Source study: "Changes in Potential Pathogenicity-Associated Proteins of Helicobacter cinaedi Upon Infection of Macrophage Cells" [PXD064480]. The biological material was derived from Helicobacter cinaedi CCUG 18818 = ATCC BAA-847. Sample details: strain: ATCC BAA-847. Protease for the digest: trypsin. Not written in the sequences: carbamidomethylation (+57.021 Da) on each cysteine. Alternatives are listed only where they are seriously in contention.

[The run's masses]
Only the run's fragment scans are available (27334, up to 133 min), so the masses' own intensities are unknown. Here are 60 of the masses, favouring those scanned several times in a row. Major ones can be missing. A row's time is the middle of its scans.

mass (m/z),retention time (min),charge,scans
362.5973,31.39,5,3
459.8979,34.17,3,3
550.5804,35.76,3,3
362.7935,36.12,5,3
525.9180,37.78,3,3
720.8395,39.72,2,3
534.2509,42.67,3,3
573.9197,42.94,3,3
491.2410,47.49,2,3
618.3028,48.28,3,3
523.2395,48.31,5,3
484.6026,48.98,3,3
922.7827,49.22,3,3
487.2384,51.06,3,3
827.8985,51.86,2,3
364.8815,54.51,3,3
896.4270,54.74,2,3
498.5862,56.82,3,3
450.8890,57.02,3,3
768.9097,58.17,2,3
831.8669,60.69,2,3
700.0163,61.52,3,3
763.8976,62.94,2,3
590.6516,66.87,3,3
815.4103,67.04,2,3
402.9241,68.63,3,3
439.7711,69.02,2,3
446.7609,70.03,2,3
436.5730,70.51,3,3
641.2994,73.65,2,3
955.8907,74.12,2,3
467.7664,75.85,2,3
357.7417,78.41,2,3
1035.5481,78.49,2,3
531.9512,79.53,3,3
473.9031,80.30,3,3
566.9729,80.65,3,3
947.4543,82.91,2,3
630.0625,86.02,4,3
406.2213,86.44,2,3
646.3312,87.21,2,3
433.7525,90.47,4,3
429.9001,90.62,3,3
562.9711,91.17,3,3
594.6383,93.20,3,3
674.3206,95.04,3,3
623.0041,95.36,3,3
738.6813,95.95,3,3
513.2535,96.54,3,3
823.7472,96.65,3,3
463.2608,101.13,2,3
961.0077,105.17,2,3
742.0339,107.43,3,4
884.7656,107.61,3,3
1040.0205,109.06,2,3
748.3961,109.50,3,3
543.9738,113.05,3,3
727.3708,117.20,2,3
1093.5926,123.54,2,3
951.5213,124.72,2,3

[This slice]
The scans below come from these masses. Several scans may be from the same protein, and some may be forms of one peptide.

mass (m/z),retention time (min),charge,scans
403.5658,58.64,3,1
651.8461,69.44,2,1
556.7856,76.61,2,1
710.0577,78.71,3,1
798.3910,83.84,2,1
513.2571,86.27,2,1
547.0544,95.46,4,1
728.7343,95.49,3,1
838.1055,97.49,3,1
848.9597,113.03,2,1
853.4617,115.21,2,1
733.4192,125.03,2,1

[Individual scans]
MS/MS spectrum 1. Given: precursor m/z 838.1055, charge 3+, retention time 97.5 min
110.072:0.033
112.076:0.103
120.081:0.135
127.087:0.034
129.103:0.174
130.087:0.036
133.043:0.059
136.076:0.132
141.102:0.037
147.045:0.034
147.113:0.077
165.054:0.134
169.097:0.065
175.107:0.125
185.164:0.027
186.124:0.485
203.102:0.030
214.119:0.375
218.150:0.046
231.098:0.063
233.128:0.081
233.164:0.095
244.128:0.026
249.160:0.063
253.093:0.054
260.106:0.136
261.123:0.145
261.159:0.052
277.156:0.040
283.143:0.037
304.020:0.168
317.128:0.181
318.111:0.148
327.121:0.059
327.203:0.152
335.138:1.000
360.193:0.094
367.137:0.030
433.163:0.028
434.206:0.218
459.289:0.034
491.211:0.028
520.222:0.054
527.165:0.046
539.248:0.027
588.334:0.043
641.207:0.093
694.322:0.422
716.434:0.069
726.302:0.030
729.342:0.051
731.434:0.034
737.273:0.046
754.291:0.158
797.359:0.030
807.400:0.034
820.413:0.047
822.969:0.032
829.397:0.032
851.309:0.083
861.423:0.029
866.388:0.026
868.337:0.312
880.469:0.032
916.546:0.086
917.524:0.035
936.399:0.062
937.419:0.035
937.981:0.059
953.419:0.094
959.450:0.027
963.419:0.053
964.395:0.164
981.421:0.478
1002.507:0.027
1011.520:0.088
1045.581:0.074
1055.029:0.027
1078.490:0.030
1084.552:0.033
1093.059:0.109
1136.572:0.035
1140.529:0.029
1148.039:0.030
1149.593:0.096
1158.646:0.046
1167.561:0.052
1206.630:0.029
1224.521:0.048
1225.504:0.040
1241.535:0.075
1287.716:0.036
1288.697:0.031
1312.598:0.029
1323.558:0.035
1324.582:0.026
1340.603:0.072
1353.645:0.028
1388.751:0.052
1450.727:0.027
First choice: NVIYFDDKQTEIESLKEQIAK picked at isotope +1, 99%
Interpreted peaks: 147.113 (y1 +K), 218.150 (y2 +A), 459.289 (y4 +QI), 588.334 (y5 +E), 716.434 (y6 +K), 916.546 (y8 +SL), 1045.581 (y9 +E), 1287.716 (y11 +EI), 1388.751 (y12 +T), 822.969 (y14++ +KQ), 880.469 (y15++ +D), 937.981 (y16++ +D), 1011.520 (y17++ +F), 1093.059 (y18++ +Y), 1149.593 (y19++ +I), 214.119 (b2 +NV), 327.203 (b3 +I), 1353.645 (b11), 129.103 (y1-H2O), 130.087 (y1-NH3), 1002.507 (y17-H2O++), 1084.552 (y18-NH3++), 186.124 (a2), 539.248 (int IYFD), 120.081 (immonium F), 136.076 (immonium Y)

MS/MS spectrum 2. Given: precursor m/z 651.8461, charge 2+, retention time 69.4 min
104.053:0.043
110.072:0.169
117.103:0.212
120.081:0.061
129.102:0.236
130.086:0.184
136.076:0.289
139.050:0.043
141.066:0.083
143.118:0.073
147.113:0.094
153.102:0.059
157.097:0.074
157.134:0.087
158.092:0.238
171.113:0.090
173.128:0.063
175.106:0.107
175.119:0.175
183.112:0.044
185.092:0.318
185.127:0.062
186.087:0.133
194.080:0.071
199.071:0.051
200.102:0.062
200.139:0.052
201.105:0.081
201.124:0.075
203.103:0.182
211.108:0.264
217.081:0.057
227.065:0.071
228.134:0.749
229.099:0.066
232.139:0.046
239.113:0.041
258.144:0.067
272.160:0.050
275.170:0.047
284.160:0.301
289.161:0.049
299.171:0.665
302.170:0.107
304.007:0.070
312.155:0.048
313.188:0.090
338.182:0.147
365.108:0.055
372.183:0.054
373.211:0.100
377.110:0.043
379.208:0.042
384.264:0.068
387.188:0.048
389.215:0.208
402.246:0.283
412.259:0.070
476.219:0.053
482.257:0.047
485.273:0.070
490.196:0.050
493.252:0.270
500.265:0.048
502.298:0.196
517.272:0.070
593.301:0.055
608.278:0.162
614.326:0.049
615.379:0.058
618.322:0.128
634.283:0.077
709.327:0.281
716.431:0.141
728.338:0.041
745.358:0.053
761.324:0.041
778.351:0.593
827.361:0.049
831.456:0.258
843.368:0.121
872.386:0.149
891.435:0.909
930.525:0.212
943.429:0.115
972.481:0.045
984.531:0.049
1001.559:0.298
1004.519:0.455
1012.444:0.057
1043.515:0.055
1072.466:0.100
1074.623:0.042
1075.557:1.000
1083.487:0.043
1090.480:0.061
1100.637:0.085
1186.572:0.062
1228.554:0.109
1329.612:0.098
First choice: VQAIICTDINR, 99%
Interpreted peaks: 175.119 (y1 +R), 289.161 (y2 +N), 402.246 (y3 +I), 517.272 (y4 +D), 618.322 (y5 +T), 778.351 (y6 +C), 891.435 (y7 +I), 1004.519 (y8 +I), 1075.557 (y9 +A), 228.134 (b2 +VQ), 299.171 (b3 +A), 412.259 (b4 +I), 158.092 (y1-NH3), 761.324 (y6-NH3), 593.301 (y10-H2O++), 211.108 (b2-NH3), 200.139 (a2), 384.264 (a4), 157.134 (int AI-CO), 185.127 (int AI), 199.071 (int TD-H2O), 200.102 (int QA), 217.081 (int TD), 313.188 (int QAI), 377.110 (int CTD), 490.196 (int ICTD)

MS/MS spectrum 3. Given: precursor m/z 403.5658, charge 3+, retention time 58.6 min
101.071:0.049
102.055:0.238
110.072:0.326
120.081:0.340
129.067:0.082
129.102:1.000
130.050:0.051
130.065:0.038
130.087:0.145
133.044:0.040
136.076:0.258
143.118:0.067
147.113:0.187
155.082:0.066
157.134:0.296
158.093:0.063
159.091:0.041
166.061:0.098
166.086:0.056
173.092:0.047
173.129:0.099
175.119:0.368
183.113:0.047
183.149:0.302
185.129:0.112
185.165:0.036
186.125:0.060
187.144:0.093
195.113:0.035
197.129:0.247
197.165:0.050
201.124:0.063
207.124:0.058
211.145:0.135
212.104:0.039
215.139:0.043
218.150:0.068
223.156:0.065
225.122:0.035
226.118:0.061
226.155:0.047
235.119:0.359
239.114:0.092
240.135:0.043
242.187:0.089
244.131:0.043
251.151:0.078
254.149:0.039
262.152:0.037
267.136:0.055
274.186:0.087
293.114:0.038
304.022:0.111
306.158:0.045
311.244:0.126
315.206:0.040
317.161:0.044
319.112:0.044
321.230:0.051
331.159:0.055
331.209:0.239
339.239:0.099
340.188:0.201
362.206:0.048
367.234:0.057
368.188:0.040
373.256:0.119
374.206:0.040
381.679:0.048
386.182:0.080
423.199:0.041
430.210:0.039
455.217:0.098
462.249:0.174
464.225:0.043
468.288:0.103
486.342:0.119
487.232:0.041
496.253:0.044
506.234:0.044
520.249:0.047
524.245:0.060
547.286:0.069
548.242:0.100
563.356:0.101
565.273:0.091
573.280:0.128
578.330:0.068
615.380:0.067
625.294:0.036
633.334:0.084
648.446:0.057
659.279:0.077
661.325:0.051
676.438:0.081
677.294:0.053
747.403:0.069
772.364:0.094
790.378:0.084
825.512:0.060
First choice: IKLYTQMGVR, 90%
Interpreted peaks: 175.119 (y1 +R), 274.186 (y2 +V), 331.209 (y3 +G), 462.249 (y4 +M), 242.187 (b2 +IK), 158.093 (y1-NH3), 573.280 (y5-NH3), 101.071 (immonium Q), 136.076 (immonium Y)

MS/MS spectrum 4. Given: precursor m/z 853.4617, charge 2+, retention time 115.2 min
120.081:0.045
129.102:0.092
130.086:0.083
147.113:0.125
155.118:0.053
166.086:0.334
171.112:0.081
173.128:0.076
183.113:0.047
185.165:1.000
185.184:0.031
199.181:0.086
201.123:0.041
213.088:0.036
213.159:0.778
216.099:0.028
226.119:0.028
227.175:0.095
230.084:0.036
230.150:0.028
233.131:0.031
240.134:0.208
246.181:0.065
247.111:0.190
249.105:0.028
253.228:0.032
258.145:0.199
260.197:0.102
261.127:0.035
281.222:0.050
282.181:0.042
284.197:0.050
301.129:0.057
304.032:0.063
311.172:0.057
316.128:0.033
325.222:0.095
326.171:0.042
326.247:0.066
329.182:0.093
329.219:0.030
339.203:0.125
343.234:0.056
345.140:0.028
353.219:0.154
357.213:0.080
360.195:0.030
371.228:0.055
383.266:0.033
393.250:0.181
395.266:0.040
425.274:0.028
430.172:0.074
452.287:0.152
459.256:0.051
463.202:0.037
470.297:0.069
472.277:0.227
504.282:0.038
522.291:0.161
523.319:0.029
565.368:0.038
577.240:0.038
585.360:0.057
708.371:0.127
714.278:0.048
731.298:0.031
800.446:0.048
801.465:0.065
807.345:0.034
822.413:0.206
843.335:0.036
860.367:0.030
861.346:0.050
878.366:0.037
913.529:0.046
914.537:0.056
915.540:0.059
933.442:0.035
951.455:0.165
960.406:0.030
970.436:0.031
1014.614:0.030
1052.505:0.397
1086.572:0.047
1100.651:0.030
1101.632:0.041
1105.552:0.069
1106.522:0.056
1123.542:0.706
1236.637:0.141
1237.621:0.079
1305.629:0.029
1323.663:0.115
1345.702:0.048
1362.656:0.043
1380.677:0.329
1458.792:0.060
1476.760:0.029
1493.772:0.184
First choice: VILGSIATENWEFVK, 99%
Interpreted peaks: 147.113 (y1 +K), 246.181 (y2 +V), 393.250 (y3 +F), 522.291 (y4 +E), 708.371 (y5 +W), 822.413 (y6 +N), 951.455 (y7 +E), 1052.505 (y8 +T), 1123.542 (y9 +A), 1236.637 (y10 +I), 1323.663 (y11 +S), 1380.677 (y12 +G), 1493.772 (y13 +L), 213.159 (b2 +VI), 326.247 (b3 +L), 383.266 (b4 +G), 470.297 (b5 +S), 129.102 (y1-H2O), 130.086 (y1-NH3), 504.282 (y4-H2O), 933.442 (y7-H2O), 1106.522 (y9-NH3), 1362.656 (y12-H2O), 452.287 (b5-H2O), 565.368 (b6-H2O), 185.165 (a2), 171.112 (int LG), 173.128 (int SI-CO), 183.113 (int SI-H2O), 199.181 (int IL-CO), 201.123 (int SI), 227.175 (int IL), 240.134 (int LGS-H2O), 258.145 (int LGS), 284.197 (int ILG), 301.129 (int NW), 316.128 (int WE), 329.182 (int GSIA), 345.140 (int TEN), 371.228 (int ILGS), 430.172 (int ENW), 577.240 (int NWEF), 120.081 (immonium F)

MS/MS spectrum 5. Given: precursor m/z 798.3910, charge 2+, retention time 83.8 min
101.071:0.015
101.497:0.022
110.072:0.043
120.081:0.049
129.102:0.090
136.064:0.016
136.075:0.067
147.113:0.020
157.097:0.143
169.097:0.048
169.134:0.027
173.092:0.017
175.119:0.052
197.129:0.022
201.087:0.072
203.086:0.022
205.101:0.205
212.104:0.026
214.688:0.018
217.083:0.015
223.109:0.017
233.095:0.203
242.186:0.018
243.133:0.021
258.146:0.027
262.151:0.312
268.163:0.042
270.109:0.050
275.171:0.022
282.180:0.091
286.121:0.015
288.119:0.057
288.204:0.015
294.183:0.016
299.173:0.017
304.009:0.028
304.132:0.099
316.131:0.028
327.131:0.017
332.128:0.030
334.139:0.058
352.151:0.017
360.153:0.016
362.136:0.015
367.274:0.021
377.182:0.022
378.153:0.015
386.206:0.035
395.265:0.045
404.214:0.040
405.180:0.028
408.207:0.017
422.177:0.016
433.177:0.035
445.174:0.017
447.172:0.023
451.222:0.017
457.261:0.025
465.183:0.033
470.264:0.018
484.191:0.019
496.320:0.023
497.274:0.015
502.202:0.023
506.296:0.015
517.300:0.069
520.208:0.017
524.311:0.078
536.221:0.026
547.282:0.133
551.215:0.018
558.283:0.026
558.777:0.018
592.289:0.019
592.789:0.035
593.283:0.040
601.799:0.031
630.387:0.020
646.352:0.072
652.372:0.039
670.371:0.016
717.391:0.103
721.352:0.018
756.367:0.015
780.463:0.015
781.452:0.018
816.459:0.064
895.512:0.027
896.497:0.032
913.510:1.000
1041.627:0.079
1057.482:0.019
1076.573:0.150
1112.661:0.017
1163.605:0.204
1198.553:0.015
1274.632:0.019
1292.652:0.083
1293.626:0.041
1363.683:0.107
First choice: TMAESYPVAVGIDSR, 99%
Interpreted peaks: 175.119 (y1 +R), 262.151 (y2 +S), 377.182 (y3 +D), 547.282 (y5 +GI), 646.352 (y6 +V), 717.391 (y7 +A), 816.459 (y8 +V), 913.510 (y9 +P), 457.261 (y9++), 1076.573 (y10 +Y), 1163.605 (y11 +S), 1292.652 (y12 +E), 1363.683 (y13 +A), 233.095 (b2 +TM), 304.132 (b3 +A), 433.177 (b4 +E), 520.208 (b5 +S), 360.153 (y3-NH3), 1274.632 (y12-H2O), 286.121 (b3-H2O), 502.202 (b5-H2O), 205.101 (a2), 405.180 (a4), 129.102 (int VG-CO), 157.097 (int VG), 169.134 (int PV-CO), 173.092 (int AE-CO), 197.129 (int PV), 201.087 (int AE), 203.086 (int MA), 217.083 (int ES), 270.109 (int AES-H2O), 288.119 (int AES), 332.128 (int MAE), 136.075 (immonium Y)

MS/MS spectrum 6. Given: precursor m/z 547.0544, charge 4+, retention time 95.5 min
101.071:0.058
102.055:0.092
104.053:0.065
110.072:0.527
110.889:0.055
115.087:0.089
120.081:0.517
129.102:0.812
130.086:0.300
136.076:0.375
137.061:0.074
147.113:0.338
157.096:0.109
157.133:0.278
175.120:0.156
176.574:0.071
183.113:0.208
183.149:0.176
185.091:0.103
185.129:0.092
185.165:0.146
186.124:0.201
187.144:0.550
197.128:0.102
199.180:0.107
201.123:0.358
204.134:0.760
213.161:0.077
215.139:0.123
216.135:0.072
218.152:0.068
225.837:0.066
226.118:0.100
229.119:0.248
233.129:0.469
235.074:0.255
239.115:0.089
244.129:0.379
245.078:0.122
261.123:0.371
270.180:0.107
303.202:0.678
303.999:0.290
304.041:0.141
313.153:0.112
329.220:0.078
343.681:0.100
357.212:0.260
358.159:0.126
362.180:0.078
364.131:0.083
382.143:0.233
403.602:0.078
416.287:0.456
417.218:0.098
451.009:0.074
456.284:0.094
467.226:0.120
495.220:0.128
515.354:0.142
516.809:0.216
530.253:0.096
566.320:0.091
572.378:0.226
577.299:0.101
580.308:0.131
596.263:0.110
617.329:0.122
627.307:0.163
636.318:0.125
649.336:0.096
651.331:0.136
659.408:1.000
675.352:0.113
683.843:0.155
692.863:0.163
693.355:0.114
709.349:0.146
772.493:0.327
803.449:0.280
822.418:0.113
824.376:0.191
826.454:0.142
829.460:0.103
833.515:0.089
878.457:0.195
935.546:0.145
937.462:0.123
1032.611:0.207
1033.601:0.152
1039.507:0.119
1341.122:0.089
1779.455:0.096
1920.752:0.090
First choice: LDELHTLDKSPYISGVIVGK picked at isotope +1, 99%
Interpreted peaks: 147.113 (y1 +K), 204.134 (y2 +G), 303.202 (y3 +V), 416.287 (y4 +I), 515.354 (y5 +V), 572.378 (y6 +G), 659.408 (y7 +S), 772.493 (y8 +I), 935.546 (y9 +Y), 1032.611 (y10 +P), 516.809 (y10++), 229.119 (b2 +LD), 358.159 (b3 +E), 709.349 (b6 +LHT), 937.462 (b8 +LD), 417.218 (b11+++ +KSP), 129.102 (y1-H2O), 130.086 (y1-NH3), 186.124 (y2-H2O), 201.123 (a2), 226.118 (int SGV-H2O), 244.129 (int SGV), 270.180 (int GVI), 357.212 (int LDK), 467.226 (int HTLD), 495.220 (int DELH), 617.329 (int PYISGV), 102.055 (immonium E), 110.072 (immonium H), 136.076 (immonium Y)

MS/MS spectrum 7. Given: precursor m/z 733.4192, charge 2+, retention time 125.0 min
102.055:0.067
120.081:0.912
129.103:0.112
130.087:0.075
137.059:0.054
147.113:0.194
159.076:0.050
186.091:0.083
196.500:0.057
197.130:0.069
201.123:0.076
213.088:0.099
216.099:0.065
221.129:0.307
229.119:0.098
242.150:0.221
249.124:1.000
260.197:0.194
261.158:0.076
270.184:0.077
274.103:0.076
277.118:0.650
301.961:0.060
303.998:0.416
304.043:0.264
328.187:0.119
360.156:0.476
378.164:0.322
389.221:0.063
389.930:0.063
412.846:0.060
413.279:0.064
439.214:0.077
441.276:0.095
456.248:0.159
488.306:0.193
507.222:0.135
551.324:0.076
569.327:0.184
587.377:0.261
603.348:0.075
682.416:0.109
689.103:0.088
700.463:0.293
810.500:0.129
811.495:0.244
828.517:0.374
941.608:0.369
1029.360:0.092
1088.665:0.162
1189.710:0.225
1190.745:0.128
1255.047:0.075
First choice: FETFIQIVDILK, 99%
Interpreted peaks: 147.113 (y1 +K), 260.197 (y2 +L), 488.306 (y4 +DI), 587.377 (y5 +V), 700.463 (y6 +I), 828.517 (y7 +Q), 941.608 (y8 +I), 1088.665 (y9 +F), 1189.710 (y10 +T), 277.118 (b2 +FE), 378.164 (b3 +T), 129.103 (y1-H2O), 130.087 (y1-NH3), 810.500 (y7-H2O), 811.495 (y7-NH3), 360.156 (b3-H2O), 507.222 (b4-H2O), 249.124 (a2), 201.123 (int DI-CO), 229.119 (int DI), 242.150 (int IQ), 261.158 (int FI), 328.187 (int IVD), 389.221 (int FIQ), 456.248 (int QIVD), 102.055 (immonium E), 120.081 (immonium F)

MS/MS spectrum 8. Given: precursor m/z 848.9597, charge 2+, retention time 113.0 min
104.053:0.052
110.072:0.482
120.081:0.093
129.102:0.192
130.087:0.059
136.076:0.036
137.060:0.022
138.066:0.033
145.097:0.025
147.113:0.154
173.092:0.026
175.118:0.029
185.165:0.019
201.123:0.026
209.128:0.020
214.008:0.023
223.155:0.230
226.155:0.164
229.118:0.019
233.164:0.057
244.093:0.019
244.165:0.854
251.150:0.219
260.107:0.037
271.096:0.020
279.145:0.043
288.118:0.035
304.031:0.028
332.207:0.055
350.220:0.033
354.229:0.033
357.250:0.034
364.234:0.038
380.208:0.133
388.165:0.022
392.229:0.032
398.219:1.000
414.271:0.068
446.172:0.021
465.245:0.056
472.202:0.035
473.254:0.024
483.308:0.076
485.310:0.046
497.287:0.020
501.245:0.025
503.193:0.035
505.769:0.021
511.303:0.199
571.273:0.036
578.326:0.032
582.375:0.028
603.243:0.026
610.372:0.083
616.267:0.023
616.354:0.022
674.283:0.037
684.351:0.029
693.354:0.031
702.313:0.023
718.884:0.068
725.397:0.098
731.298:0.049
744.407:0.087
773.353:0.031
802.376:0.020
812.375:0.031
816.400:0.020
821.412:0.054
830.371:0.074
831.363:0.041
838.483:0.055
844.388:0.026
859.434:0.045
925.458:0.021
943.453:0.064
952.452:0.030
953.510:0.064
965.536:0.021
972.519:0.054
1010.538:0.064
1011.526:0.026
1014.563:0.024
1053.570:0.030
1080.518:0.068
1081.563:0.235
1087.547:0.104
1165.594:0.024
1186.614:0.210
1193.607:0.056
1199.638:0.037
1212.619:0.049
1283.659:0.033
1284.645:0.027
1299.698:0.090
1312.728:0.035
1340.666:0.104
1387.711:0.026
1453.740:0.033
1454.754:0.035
First choice: FLHIVDLDGAMAGIPK, 99%
Interpreted peaks: 147.113 (y1 +K), 244.165 (y2 +P), 357.250 (y3 +I), 414.271 (y4 +G), 485.310 (y5 +A), 616.354 (y6 +M), 744.407 (y8 +GA), 859.434 (y9 +D), 972.519 (y10 +L), 1087.547 (y11 +D), 1186.614 (y12 +V), 1299.698 (y13 +I), 718.884 (y14++ +H), 398.219 (b3 +FLH), 511.303 (b4 +I), 610.372 (b5 +V), 725.397 (b6 +D), 838.483 (b7 +L), 953.510 (b8 +D), 1010.538 (b9 +G), 505.769 (b9++), 1081.563 (b10 +A), 1212.619 (b11 +M), 1340.666 (b13 +AG), 1453.740 (b14 +I), 129.102 (y1-H2O), 130.087 (y1-NH3), 226.155 (y2-H2O), 380.208 (b3-H2O), 233.164 (a2), 483.308 (a4), 582.375 (a5), 1053.570 (a10), 201.123 (int DL-CO), 223.155 (int LH-CO), 229.118 (int DL), 244.093 (int DGA), 251.150 (int LH), 260.107 (int GAM), 350.220 (int HIV), 364.234 (int LHI), 465.245 (int HIVD), 104.053 (immonium M), 110.072 (immonium H), 120.081 (immonium F), 1454.754 (b14 iso1)

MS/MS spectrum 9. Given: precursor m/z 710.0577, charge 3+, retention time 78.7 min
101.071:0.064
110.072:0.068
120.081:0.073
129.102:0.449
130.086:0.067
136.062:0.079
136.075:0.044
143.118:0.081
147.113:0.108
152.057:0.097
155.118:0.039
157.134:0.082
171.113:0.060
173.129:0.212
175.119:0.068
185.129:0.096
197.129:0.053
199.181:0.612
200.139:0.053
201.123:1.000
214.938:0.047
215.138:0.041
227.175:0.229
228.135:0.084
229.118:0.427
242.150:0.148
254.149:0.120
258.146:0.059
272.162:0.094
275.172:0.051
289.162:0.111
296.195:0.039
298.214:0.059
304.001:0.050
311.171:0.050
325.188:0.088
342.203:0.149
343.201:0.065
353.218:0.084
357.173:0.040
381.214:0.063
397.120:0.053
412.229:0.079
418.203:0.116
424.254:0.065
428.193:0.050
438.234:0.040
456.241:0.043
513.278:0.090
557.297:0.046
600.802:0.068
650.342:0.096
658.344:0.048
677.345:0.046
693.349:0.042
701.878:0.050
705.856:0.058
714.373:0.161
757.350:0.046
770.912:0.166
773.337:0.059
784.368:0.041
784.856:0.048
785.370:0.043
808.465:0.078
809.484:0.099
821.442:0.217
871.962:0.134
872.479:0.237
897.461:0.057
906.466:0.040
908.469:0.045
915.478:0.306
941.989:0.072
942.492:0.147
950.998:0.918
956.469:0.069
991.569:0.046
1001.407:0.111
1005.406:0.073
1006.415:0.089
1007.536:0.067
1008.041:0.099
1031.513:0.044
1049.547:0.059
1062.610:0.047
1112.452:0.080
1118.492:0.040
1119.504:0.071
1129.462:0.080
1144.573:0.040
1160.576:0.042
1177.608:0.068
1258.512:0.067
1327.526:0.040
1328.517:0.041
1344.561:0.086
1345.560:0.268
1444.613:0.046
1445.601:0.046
First choice: IIASTTLQVQVGGGIRDENR picked at isotope +1, 99%
Interpreted peaks: 175.119 (y1 +R), 289.162 (y2 +N), 418.203 (y3 +E), 600.802 (y11++), 650.342 (y12++ +V), 714.373 (y13++ +Q), 770.912 (y14++ +L), 821.442 (y15++ +T), 871.962 (y16++ +T), 915.478 (y17++ +S), 950.998 (y18++ +A), 1007.536 (y19++ +I), 227.175 (b2 +II), 298.214 (b3 +A), 705.856 (y13-NH3++), 906.466 (y17-H2O++), 941.989 (y18-H2O++), 942.492 (y18-NH3++), 199.181 (a2), 228.135 (int GGI), 254.149 (int IAS-H2O), 272.162 (int IAS), 325.188 (int TLQ-H2O), 343.201 (int TLQ), 101.071 (immonium Q), 1008.041 (y19++ iso1)

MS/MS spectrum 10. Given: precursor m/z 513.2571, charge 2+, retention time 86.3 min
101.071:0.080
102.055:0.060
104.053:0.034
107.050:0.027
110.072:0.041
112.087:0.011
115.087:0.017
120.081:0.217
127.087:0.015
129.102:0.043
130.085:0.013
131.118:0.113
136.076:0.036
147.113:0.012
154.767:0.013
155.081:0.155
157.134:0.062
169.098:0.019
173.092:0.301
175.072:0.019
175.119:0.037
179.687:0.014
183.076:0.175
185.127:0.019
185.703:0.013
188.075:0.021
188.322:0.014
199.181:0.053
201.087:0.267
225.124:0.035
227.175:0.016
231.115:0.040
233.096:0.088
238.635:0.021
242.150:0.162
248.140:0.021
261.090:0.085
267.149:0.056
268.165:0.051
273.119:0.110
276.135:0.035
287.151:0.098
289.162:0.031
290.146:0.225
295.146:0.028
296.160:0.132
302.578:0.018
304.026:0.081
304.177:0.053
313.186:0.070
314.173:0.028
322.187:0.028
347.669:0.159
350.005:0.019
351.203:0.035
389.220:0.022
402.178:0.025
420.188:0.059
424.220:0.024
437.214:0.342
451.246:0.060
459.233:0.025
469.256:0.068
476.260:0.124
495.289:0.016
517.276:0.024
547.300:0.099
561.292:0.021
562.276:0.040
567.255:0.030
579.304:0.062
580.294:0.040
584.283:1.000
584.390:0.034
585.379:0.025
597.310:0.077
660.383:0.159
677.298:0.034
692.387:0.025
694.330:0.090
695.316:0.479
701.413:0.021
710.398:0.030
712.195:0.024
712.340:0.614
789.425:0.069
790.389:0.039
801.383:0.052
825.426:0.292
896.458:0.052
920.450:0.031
First choice: EALQFFRD, 99%
Interpreted peaks: 290.146 (y2 +RD), 437.214 (y3 +F), 584.283 (y4 +F), 712.340 (y5 +Q), 825.426 (y6 +L), 896.458 (y7 +A), 201.087 (b2 +EA), 314.173 (b3 +L), 273.119 (y2-NH3), 420.188 (y3-NH3), 567.255 (y4-NH3), 694.330 (y5-H2O), 695.316 (y5-NH3), 347.669 (y5-H2O++), 183.076 (b2-H2O), 296.160 (b3-H2O), 424.220 (b4-H2O), 102.055 (a1), 173.092 (a2), 157.134 (int AL-CO), 185.127 (int AL), 242.150 (int LQ), 248.140 (int QF-CO), 267.149 (int FF-CO), 276.135 (int QF), 295.146 (int FF), 304.177 (int FR), 313.186 (int ALQ), 389.220 (int LQF), 451.246 (int FFR), 579.304 (int QFFR), 101.071 (immonium Q), 112.087 (immonium R-NH3), 120.081 (immonium F)

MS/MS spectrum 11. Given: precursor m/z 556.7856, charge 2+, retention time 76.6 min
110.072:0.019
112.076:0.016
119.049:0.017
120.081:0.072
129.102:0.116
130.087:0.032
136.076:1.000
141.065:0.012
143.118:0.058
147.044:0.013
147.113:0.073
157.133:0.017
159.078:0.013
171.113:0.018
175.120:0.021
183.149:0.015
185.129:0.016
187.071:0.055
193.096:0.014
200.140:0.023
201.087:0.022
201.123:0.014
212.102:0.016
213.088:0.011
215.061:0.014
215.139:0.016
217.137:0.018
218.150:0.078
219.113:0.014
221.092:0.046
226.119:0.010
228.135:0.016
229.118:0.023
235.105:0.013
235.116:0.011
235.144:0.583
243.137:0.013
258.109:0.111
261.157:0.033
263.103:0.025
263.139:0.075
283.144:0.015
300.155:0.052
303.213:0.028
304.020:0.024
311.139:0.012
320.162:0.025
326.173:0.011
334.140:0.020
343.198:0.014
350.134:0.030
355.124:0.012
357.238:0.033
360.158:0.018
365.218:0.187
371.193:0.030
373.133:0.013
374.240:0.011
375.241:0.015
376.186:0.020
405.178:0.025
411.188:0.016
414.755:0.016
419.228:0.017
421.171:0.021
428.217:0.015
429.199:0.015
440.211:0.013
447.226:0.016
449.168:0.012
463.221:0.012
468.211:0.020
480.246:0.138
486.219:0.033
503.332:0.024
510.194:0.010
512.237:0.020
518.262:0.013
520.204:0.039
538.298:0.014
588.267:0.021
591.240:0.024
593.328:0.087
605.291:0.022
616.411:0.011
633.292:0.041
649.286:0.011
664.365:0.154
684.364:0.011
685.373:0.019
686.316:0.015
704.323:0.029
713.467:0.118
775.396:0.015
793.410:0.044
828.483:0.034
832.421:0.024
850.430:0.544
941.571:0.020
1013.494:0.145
First choice: VYGEALDFAK, 99%
Interpreted peaks: 147.113 (y1 +K), 218.150 (y2 +A), 365.218 (y3 +F), 480.246 (y4 +D), 593.328 (y5 +L), 664.365 (y6 +A), 793.410 (y7 +E), 850.430 (y8 +G), 1013.494 (y9 +Y), 263.139 (b2 +VY), 320.162 (b3 +G), 129.102 (y1-H2O), 130.087 (y1-NH3), 200.140 (y2-H2O), 201.123 (y2-NH3), 463.221 (y4-NH3), 775.396 (y7-H2O), 832.421 (y8-H2O), 235.144 (a2), 157.133 (int AL-CO), 159.078 (int GE-CO), 185.129 (int AL), 187.071 (int GE), 193.096 (int YG-CO), 201.087 (int EA), 219.113 (int FA), 221.092 (int YG), 229.118 (int LD), 258.109 (int GEA), 263.103 (int DF), 300.155 (int ALD), 334.140 (int DFA), 350.134 (int YGE), 371.193 (int GEAL), 376.186 (int LDF), 421.171 (int YGEA), 429.199 (int EALD), 447.226 (int ALDF), 120.081 (immonium F), 136.076 (immonium Y)

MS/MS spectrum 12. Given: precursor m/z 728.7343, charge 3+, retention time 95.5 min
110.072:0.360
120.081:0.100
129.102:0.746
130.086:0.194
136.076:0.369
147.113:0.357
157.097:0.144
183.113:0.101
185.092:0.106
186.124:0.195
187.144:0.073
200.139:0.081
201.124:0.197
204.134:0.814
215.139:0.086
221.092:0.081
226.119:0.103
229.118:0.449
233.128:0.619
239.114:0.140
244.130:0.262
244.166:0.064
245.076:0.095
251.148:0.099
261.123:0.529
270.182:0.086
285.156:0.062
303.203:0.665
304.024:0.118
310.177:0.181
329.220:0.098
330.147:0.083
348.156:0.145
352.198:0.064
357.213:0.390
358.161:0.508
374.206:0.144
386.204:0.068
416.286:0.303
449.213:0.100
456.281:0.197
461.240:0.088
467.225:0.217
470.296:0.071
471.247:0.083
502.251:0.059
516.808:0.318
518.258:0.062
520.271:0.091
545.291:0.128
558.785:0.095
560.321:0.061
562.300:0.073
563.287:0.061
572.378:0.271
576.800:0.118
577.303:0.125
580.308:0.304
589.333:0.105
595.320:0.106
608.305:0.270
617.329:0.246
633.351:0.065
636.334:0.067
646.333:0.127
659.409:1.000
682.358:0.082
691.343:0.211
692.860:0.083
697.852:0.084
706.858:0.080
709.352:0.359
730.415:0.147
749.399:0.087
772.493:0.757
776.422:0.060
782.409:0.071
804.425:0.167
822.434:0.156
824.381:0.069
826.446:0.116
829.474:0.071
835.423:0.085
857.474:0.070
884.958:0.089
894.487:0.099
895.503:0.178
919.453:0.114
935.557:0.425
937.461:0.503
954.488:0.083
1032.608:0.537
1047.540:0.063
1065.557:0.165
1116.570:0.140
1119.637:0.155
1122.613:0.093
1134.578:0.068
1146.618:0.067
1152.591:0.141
First choice: LDELHTLDKSPYISGVIVGK, 99%
Interpreted peaks: 147.113 (y1 +K), 204.134 (y2 +G), 303.203 (y3 +V), 416.286 (y4 +I), 572.378 (y6 +GV), 659.409 (y7 +S), 772.493 (y8 +I), 935.557 (y9 +Y), 1032.608 (y10 +P), 516.808 (y10++), 1119.637 (y11 +S), 560.321 (y11++), 857.474 (y16++), 229.118 (b2 +LD), 358.161 (b3 +E), 471.247 (b4 +L), 608.305 (b5 +H), 709.352 (b6 +T), 822.434 (b7 +L), 937.461 (b8 +D), 1065.557 (b9 +K), 1152.591 (b10 +S), 576.800 (b10++), 706.858 (b12++ +PY), 835.423 (b15++ +ISG), 884.958 (b16++ +V), 129.102 (y1-H2O), 130.086 (y1-NH3), 186.124 (y2-H2O), 691.343 (b6-H2O), 804.425 (b7-H2O), 919.453 (b8-H2O), 1047.540 (b9-H2O), 1134.578 (b10-H2O), 697.852 (b12-H2O++), 201.124 (a2), 580.308 (a5), 157.097 (int GV), 185.092 (int SP), 187.144 (int TL-CO), 215.139 (int TL), 233.128 (int PY-CO), 239.114 (int HT), 244.130 (int DK), 245.076 (int DE), 251.148 (int LH), 261.123 (int PY), 270.182 (int GVI), 330.147 (int SPY-H2O), 348.156 (int SPY), 352.198 (int LHT), 357.213 (int LDK), 374.206 (int PYI), 461.240 (int SPYI), 467.225 (int HTLD), 518.258 (int PYISG), 617.329 (int PYISGV), 110.072 (immonium H), 136.076 (immonium Y), 577.303 (b10++ iso1)

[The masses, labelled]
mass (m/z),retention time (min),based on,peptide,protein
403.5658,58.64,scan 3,IKLYTQMGVR,hisA
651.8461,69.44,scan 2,VQAIICTDINR,hisA
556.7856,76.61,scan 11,VYGEALDFAK,hisA
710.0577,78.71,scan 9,IIASTTLQVQVGGGIRDENR picked at isotope +1,hisA
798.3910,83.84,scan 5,TMAESYPVAVGIDSR,hisA
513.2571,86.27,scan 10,EALQFFRD,hisA
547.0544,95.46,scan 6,LDELHTLDKSPYISGVIVGK picked at isotope +1,hisA
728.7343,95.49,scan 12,LDELHTLDKSPYISGVIVGK,hisA
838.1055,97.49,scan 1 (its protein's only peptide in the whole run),NVIYFDDKQTEIESLKEQIAK picked at isotope +1,expD (rests on one peptide)
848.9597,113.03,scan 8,FLHIVDLDGAMAGIPK,hisA
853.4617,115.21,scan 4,VILGSIATENWEFVK,hisA
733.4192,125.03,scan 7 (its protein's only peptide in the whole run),FETFIQIVDILK,expD (rests on one peptide)

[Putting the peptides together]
- Scans 1 and 7: 2 peptides of Biopolymer transport protein ExbD (expD, A0AAI8QGK3). These scans cover residues 64-84 and 101-112 of its 126 residues.
- Scans 2, 3, 4, 5, 6, 8, 9, 10, 11 and 12: 9 peptides of 1-(5-phosphoribosyl)-5-[(5-phosphoribosylamino)methylideneamino] imidazole-4-carboxamide isomerase (hisA, A0ABN0BCJ9). These scans cover residues 31-40, 49-64, 72-131, 160-170, 202-221 and 232-239 of its 239 residues.